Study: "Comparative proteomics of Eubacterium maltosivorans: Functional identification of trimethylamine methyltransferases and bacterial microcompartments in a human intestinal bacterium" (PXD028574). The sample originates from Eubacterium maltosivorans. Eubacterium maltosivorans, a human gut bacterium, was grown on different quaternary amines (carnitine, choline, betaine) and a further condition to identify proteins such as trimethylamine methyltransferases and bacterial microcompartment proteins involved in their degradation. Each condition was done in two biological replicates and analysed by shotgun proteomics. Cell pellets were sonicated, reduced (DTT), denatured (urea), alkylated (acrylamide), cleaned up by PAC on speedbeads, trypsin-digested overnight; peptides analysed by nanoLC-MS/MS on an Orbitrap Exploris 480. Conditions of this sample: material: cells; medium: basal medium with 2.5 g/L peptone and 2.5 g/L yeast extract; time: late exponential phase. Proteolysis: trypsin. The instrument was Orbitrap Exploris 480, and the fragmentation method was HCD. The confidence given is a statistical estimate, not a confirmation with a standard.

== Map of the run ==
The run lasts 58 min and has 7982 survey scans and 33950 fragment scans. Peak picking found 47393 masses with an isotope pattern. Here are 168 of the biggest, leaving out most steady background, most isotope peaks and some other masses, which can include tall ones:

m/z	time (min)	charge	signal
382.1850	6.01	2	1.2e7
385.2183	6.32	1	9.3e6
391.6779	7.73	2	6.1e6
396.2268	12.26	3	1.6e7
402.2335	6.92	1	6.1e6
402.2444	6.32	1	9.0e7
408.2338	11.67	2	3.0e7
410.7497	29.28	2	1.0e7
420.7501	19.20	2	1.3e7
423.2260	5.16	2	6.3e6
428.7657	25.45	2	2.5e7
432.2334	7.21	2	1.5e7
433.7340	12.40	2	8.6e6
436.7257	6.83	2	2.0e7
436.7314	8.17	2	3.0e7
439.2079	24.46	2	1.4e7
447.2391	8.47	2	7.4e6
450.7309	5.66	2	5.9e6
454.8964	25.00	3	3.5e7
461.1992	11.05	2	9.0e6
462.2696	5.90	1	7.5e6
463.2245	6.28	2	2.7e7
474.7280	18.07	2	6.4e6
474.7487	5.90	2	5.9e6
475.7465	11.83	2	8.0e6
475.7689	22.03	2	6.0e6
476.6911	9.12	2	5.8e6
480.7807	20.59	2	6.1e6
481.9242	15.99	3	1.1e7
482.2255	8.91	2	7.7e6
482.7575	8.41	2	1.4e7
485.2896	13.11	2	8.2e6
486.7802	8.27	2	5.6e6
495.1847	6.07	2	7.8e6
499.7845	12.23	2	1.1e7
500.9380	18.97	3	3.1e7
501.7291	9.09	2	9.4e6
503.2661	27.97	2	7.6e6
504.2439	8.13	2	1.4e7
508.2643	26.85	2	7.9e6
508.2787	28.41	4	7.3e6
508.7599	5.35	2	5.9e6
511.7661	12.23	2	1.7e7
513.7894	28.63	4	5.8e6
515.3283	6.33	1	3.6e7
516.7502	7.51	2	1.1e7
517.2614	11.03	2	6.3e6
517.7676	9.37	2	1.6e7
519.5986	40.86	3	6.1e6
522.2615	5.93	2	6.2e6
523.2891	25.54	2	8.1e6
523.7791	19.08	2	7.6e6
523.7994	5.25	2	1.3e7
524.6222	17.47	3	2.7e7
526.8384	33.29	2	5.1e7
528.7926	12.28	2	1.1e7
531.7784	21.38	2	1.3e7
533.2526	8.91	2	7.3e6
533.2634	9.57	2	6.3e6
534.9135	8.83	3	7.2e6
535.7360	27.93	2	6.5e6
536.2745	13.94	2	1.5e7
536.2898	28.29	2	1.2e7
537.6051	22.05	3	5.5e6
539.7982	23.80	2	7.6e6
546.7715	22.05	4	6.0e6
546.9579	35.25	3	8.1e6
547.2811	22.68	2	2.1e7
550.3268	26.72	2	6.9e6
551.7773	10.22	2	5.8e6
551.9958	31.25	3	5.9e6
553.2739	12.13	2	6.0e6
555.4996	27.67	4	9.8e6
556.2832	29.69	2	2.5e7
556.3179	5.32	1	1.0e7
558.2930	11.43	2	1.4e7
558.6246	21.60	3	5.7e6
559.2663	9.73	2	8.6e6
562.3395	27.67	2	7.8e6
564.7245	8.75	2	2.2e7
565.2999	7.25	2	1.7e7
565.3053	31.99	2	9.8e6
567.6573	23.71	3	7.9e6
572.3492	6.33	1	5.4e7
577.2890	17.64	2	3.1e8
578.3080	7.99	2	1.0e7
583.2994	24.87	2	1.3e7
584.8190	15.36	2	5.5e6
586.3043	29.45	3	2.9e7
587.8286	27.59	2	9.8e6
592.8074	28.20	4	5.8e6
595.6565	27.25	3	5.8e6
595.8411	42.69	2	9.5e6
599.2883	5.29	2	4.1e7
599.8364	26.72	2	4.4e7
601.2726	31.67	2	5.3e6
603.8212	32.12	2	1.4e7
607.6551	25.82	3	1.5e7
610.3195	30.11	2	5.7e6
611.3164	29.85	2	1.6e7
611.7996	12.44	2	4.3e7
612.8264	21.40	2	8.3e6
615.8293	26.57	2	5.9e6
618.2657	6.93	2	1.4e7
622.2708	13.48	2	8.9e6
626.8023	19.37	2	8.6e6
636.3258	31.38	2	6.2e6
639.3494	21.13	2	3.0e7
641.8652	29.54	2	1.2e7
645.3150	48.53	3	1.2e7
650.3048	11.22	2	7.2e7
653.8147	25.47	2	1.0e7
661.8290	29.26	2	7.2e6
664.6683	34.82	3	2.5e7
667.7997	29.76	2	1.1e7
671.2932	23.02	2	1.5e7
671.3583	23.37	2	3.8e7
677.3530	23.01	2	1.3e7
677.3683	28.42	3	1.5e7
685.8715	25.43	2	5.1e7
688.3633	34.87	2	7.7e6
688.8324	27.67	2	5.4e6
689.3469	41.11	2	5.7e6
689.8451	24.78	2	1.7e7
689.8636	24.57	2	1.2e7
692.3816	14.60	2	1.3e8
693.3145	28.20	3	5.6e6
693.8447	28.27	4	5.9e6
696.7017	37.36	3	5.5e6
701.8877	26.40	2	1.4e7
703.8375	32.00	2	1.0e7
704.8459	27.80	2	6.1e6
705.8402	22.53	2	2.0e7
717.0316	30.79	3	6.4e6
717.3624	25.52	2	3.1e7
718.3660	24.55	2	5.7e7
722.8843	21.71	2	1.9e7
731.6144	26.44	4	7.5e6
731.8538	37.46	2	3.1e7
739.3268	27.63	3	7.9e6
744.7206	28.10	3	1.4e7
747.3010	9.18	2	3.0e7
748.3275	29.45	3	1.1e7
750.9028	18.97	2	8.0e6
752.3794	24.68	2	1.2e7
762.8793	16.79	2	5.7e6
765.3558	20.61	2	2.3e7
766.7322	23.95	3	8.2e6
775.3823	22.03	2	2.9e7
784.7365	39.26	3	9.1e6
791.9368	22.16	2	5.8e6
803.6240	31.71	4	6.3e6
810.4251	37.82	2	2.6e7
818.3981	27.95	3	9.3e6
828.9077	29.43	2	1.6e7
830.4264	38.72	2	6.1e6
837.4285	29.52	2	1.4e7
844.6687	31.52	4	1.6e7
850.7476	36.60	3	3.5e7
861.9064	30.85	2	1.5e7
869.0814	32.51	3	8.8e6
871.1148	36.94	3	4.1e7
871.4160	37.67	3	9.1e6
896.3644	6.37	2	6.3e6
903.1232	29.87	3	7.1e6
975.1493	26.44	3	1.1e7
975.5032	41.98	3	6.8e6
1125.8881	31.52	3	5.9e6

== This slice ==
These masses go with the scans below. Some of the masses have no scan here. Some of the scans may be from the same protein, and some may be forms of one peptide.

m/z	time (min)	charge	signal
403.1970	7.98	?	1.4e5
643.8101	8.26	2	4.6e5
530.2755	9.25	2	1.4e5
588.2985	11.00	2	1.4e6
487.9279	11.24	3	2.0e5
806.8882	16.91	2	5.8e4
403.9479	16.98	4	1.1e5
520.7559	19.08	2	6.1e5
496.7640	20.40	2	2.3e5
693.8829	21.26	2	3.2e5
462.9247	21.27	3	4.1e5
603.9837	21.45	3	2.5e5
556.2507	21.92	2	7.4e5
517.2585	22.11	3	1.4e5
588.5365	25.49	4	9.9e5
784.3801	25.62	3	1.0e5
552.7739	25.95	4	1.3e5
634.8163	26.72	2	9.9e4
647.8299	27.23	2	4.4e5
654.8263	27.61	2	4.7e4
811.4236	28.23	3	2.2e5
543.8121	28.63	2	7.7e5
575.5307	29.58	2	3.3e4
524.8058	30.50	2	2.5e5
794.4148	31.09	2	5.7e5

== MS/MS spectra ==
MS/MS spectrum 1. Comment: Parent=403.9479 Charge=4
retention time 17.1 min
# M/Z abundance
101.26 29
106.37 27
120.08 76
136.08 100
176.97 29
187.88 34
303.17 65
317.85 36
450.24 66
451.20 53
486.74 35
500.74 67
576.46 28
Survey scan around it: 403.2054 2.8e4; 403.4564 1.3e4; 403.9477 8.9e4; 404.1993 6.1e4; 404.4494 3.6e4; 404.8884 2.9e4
Rank 1: KQERDDEVYFGAR (confidence 90%)
From: Uncharacterized protein (CPZ25_013940, A0A4P9CC11)
Peak assignments: 303.17 y3+, 450.24 y4+, 451.20 b7++, 500.74 b8++, 120.08 b2-H2O++, 136.08 imm Y

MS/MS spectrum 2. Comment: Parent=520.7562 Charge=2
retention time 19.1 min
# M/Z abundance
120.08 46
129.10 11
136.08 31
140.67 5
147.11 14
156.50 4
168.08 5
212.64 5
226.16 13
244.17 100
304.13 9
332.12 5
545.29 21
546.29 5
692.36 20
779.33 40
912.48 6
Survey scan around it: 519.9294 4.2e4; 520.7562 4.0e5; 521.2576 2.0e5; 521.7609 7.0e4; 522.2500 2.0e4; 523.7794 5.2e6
Rank 1: QGYFSVDPK (confidence 99%)
From: Glutamine--tRNA ligase (CPZ25_004265, A0A4P9C544)
Peak assignments: 147.11 y1+, 244.17 y2+, 545.29 y5+, 692.36 y6+, 129.10 y1-H2O+, 226.16 y2-H2O+, 168.08 b2-H2O+, 332.12 b3-NH3+, 779.33 b7-H2O+, 120.08 imm F, 136.08 imm Y

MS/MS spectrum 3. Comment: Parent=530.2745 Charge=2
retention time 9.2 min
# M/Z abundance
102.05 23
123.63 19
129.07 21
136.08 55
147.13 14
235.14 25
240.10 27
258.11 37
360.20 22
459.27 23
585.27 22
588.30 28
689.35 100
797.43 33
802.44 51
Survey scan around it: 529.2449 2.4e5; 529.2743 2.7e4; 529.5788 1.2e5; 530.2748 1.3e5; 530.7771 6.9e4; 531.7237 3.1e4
Rank 1: EQITEVANR (confidence 99%)
From: 3-deoxy-7-phosphoheptulonate synthase (aroF, A0A4V1GMA9)
Peak assignments: 360.20 y3+, 459.27 y4+, 588.30 y5+, 689.35 y6+, 802.44 y7+, 258.11 b2+, 240.10 b2-H2O+, 102.05 a1+

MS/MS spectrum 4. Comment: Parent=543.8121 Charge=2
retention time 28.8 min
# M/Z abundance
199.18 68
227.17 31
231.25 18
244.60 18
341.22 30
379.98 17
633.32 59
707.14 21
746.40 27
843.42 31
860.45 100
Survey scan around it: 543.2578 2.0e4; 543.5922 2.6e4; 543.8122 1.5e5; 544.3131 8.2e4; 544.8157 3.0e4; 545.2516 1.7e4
Rank 1: LLNLEDTLR (confidence 90%)
From: Chaperone protein ClpB (clpB, A0A4P9C3N4)
Peak assignments: 633.32 y5+, 746.40 y6+, 860.45 y7+, 227.17 b2+, 341.22 b3+, 843.42 y7-NH3+, 199.18 a2+

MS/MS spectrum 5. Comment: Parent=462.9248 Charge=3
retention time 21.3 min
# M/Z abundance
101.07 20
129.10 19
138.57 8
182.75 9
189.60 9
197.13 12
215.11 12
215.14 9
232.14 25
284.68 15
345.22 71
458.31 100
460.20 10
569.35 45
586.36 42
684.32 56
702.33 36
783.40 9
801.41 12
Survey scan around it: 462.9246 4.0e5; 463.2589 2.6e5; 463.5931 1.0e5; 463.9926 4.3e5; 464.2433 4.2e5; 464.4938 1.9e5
Rank 1: ELKDTDVQILGR (confidence 90%)
From: LexA repressor (lexA, A0A4V1GLN6)
Peak assignments: 232.14 y2+, 345.22 y3+, 458.31 y4+, 586.36 y5+, 702.33 b6+, 801.41 b7+, 215.11 y2-NH3+, 569.35 y5-NH3+, 684.32 b6-H2O+, 783.40 b7-H2O+, 215.14 a2+, 460.20 KDTD internal, 101.07 imm Q

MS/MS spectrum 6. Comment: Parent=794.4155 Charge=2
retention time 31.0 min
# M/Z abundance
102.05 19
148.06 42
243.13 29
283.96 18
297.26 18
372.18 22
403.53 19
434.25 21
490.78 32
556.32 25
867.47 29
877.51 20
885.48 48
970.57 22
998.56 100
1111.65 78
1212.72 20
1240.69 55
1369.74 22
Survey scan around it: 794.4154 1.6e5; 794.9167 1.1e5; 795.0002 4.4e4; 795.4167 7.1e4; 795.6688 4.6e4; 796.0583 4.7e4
Rank 1: AVRGETIGTIIEEAE (confidence 90%)
From: Uridylate kinase (pyrH, A0A2A5TG69)
Peak assignments: 148.06 y1+, 885.48 b9+, 998.56 b10+, 1111.65 b11+, 556.32 b11++, 1240.69 b12+, 1369.74 b13+, 867.47 b9-H2O+, 434.25 b9-H2O++, 490.78 b10-H2O++, 970.57 a10+, 243.13 IE internal, 372.18 IEE internal, 102.05 imm E

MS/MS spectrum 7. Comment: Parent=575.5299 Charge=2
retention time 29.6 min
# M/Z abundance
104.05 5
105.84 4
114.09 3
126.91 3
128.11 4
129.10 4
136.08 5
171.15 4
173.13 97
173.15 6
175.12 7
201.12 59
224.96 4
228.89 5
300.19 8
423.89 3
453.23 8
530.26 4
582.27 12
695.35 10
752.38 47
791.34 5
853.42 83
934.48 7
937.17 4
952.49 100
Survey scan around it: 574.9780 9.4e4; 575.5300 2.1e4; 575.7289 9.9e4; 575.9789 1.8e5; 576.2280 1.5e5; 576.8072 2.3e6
Rank 1: unknown

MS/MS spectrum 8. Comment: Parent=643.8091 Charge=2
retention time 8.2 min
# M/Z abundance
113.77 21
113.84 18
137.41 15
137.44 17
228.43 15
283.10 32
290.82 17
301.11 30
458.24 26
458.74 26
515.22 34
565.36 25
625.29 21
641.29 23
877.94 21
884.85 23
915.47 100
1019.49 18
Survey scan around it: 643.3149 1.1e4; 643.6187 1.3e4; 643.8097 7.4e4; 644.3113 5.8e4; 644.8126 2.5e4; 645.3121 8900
Rank 1: ENGAPMNAGAVQK (confidence 60%)
From: Transcriptional regulator (CPZ25_002925, A0A4P9C6K0), if the peptide is right
Peak assignments: 915.47 y9+, 458.24 y9++, 301.11 b3+, 283.10 b3-H2O+

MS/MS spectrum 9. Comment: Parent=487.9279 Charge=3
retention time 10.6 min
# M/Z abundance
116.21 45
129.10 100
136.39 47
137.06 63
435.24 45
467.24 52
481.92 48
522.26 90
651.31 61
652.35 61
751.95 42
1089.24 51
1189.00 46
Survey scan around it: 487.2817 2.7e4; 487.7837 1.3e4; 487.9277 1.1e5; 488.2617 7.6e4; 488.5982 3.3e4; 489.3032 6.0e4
Rank 1: GTLKEPGKESPYR (confidence 90%)
From: Glutamine--tRNA ligase (CPZ25_004265, A0A4P9C544)
Peak assignments: 435.24 y3+, 522.26 y4+, 651.31 y5+, 467.24 y8++, 652.35 y11++, 481.92 parent-H2O+++

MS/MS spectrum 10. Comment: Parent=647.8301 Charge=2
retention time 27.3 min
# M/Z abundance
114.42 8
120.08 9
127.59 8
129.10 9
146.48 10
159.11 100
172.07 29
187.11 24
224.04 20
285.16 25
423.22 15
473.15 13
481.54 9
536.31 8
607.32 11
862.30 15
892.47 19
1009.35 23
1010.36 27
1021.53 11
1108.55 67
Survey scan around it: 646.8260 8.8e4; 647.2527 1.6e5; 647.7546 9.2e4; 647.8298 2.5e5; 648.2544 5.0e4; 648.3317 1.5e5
Rank 1: SVSENLELFEK (confidence 99%)
From: Glutamine--tRNA ligase (CPZ25_004265, A0A4P9C544)
Peak assignments: 423.22 y3+, 536.31 y4+, 892.47 y7+, 1021.53 y8+, 1108.55 y9+, 187.11 b2+, 129.10 y1-H2O+, 159.11 a2+, 120.08 imm F

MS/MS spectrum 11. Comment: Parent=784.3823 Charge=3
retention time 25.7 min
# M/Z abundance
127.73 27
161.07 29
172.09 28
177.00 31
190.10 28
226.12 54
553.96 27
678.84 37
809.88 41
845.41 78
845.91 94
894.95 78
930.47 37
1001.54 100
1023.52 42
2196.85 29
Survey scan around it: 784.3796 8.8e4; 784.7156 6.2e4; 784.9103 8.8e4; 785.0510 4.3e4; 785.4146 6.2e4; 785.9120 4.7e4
Rank 1: FGTGEAVAFDNIDKAPEERER (confidence 90%)
From: Elongation factor Tu (tuf, A0A2A5TGZ6)
Peak assignments: 678.84 y11++, 809.88 y13++, 845.41 y14++, 894.95 y15++, 930.47 y16++, 1023.52 y18++, 845.91 y14++ M+1

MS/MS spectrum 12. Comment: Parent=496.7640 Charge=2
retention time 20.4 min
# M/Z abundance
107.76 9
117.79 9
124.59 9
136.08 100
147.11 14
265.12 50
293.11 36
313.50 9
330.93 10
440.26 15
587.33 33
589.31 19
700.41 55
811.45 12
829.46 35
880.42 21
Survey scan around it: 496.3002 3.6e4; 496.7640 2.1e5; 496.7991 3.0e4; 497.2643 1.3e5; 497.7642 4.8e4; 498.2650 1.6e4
Rank 1: YEIFHGVK (confidence 99%)
From: Chaperone protein ClpB (clpB, A0A4P9C3N4)
Peak assignments: 147.11 y1+, 440.26 y4+, 587.33 y5+, 700.41 y6+, 829.46 y7+, 293.11 b2+, 811.45 y7-H2O+, 265.12 a2+, 136.08 imm Y

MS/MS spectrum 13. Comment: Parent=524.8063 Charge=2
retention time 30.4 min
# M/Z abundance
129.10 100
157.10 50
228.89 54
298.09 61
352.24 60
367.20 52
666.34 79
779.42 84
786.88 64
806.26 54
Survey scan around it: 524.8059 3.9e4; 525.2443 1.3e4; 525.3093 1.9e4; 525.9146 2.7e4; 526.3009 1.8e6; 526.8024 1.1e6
Rank 1: GVLLDIAGYK (confidence 90%)
From: Cyclase family protein (CPZ25_002760, A0A4P9C4N6)
Peak assignments: 367.20 y3+, 666.34 y6+, 779.42 y7+, 157.10 b2+, 129.10 a2+

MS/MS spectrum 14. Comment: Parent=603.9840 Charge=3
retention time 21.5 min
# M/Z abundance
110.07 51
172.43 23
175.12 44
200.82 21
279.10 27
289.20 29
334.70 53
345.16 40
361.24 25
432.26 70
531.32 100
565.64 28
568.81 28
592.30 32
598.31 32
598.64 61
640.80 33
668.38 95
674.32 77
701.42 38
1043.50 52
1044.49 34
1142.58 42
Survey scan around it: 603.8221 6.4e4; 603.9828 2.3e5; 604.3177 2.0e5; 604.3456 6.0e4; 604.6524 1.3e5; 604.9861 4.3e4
Rank 1: DRFAPSPTGNVHVGSLR (confidence 90%)
From: Glutamate--tRNA ligase (gltX, A0A4P9CEH4)
Peak assignments: 175.12 y1+, 432.26 y4+, 531.32 y5+, 668.38 y6+, 334.70 y6++, 568.81 y11++, 565.64 y16+++, 674.32 b6+, 1043.50 b10+, 1142.58 b11+, 598.31 parent-NH3+++, 110.07 imm H

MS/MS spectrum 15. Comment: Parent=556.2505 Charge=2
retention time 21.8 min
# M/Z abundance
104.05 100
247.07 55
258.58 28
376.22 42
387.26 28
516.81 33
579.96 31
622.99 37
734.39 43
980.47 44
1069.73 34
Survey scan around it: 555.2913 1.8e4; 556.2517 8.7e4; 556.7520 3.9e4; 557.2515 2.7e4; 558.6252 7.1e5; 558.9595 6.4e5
Rank 1: MDMNMLTQK (confidence 99%)
From: Chaperone protein ClpB (clpB, A0A4P9C3N4)
Peak assignments: 376.22 y3+, 734.39 y6+, 980.47 y8+, 247.07 b2+, 104.05 imm M

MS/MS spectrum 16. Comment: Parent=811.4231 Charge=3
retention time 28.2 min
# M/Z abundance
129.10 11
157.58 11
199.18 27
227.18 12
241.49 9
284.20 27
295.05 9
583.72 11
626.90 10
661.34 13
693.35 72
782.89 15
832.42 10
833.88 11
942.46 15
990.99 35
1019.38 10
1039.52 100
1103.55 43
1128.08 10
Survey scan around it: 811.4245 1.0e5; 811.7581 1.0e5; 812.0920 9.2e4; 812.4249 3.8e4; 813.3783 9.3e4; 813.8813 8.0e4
Rank 1: LIGAPPGYVGYEEGGQLTEAVRR (confidence 90%)
From: Chaperone protein ClpB (clpB, A0A4P9C3N4)
Peak assignments: 782.89 y14++, 832.42 y15++, 942.46 y17++, 990.99 y18++, 1039.52 y19++, 1103.55 y21++, 227.18 b2+, 284.20 b3+, 199.18 a2+

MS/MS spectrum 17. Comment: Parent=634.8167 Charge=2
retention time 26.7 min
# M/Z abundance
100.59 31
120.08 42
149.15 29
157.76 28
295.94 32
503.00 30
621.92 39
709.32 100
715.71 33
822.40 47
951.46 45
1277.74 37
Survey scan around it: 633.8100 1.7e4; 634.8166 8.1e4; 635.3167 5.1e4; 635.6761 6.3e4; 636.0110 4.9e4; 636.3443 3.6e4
Rank 1: FGLEIGEGQYR (confidence 90%)
From: Histidinol-phosphatase (CPZ25_000530, A0A4P9C3L2)
Peak assignments: 709.32 y6+, 822.40 y7+, 951.46 y8+, 120.08 imm F

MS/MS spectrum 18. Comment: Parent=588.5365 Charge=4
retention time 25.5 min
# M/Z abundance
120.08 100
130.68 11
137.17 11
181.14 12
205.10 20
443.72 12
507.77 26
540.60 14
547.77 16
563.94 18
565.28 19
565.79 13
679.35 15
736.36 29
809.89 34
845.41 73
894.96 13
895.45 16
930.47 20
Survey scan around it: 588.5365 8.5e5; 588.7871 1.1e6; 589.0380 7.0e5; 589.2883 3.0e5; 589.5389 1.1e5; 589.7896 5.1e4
Same neutral mass as scan 11, in a different charge state and at about the same time. The peaks in common include scan 11's y13++, y14++ and y16++.
Rank 1: FGTGEAVAFDNIDKAPEERER (confidence 90%)
From: Elongation factor Tu (tuf, A0A2A5TGZ6)
Peak assignments: 443.72 y7++, 507.77 y8++, 565.28 y9++, 736.36 y12++, 809.89 y13++, 845.41 y14++, 563.94 y14+++, 930.47 y16++, 205.10 b2+, 120.08 imm F

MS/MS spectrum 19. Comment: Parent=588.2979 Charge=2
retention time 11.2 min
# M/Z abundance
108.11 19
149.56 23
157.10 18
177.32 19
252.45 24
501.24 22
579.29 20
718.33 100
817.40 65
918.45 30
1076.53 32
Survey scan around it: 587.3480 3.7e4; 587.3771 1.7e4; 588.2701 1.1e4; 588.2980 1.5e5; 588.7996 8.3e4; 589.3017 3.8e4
Rank 1: VGTTVEEDVAR (confidence 99%)
From: Dipeptide epimerase (CPZ25_008125, A0A4P9C774)
Peak assignments: 718.33 y6+, 817.40 y7+, 918.45 y8+, 1076.53 y10+, 157.10 b2+, 501.24 y9-H2O++, 579.29 parent-H2O++

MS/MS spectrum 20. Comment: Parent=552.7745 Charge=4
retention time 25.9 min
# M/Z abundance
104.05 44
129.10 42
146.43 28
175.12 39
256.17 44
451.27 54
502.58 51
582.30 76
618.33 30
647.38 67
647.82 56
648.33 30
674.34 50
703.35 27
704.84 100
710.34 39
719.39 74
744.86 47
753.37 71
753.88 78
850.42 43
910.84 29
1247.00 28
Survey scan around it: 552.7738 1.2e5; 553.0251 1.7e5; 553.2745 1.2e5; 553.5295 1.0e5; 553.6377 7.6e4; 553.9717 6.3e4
Rank 1: AKIDMGSPNMNMRDPVIYR (confidence 90%)
From: Glutamine--tRNA ligase (CPZ25_004265, A0A4P9C544)
Peak assignments: 175.12 y1+, 451.27 y3+, 647.38 y5+, 582.30 y9++, 647.82 y10++, 704.84 y11++, 753.37 y12++, 502.58 y12+++, 703.35 b7+, 744.86 y12-NH3++, 104.05 imm M, 753.88 y12++ M+1

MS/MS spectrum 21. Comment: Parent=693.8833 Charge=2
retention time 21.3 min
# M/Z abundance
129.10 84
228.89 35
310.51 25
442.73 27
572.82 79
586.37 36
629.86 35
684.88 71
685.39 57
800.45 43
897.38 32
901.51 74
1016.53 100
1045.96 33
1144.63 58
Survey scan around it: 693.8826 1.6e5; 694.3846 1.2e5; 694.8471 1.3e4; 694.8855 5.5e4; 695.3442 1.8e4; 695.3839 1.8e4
Rank 1: ELKDTDVQILGR (confidence 90%)
From: LexA repressor (lexA, A0A4V1GLN6)
Peak assignments: 586.37 y5+, 800.45 y7+, 901.51 y8+, 1016.53 y9+, 1144.63 y10+, 572.82 y10++, 684.88 parent-H2O++

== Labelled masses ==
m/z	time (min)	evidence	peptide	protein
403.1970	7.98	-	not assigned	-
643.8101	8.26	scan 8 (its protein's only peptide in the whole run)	ENGAPMNAGAVQK (uncertain)	Transcriptional regulator (A0A4P9C6K0), if the peptide is right (rests on one peptide)
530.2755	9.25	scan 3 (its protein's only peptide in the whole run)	EQITEVANR	aroF (rests on one peptide)
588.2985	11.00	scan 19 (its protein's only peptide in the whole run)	VGTTVEEDVAR	Dipeptide epimerase (A0A4P9C774) (rests on one peptide)
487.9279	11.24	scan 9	GTLKEPGKESPYR	Glutamine--tRNA ligase (A0A4P9C544)
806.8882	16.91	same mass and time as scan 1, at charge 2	KQERDDEVYFGAR	Uncharacterized protein (A0A4P9CC11)
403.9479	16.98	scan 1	KQERDDEVYFGAR	Uncharacterized protein (A0A4P9CC11)
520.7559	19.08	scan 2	QGYFSVDPK	Glutamine--tRNA ligase (A0A4P9C544)
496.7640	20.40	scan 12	YEIFHGVK	clpB
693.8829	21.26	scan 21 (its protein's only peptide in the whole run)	ELKDTDVQILGR	lexA (rests on one peptide)
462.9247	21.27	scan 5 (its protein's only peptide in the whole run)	ELKDTDVQILGR	lexA (rests on one peptide)
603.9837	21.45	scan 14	DRFAPSPTGNVHVGSLR	gltX
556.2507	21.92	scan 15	MDMNMLTQK	clpB
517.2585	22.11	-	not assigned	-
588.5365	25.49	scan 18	FGTGEAVAFDNIDKAPEERER	tuf
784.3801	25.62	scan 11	FGTGEAVAFDNIDKAPEERER	tuf
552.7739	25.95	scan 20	AKIDMGSPNMNMRDPVIYR	Glutamine--tRNA ligase (A0A4P9C544)
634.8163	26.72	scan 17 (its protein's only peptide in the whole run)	FGLEIGEGQYR	Histidinol-phosphatase (A0A4P9C3L2) (rests on one peptide)
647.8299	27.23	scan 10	SVSENLELFEK	Glutamine--tRNA ligase (A0A4P9C544)
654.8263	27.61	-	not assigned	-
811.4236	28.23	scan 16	LIGAPPGYVGYEEGGQLTEAVRR	clpB
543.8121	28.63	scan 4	LLNLEDTLR	clpB
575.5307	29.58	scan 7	not assigned	-
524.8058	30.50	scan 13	GVLLDIAGYK	Cyclase family protein (A0A4P9C4N6)
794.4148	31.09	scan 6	AVRGETIGTIIEEAE	pyrH

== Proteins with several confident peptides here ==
- Scans 2, 9, 10 and 20: 4 peptides of Glutamine--tRNA ligase (CPZ25_004265, A0A4P9C544). These scans cover residues 135-147, 150-160, 175-193 and 525-533 of its 556 residues.
- Scans 4, 12, 15 and 16: 4 peptides of Chaperone protein ClpB (clpB, A0A4P9C3N4). These scans cover residues 1-9, 362-369, 567-575 and 654-676 of its 867 residues.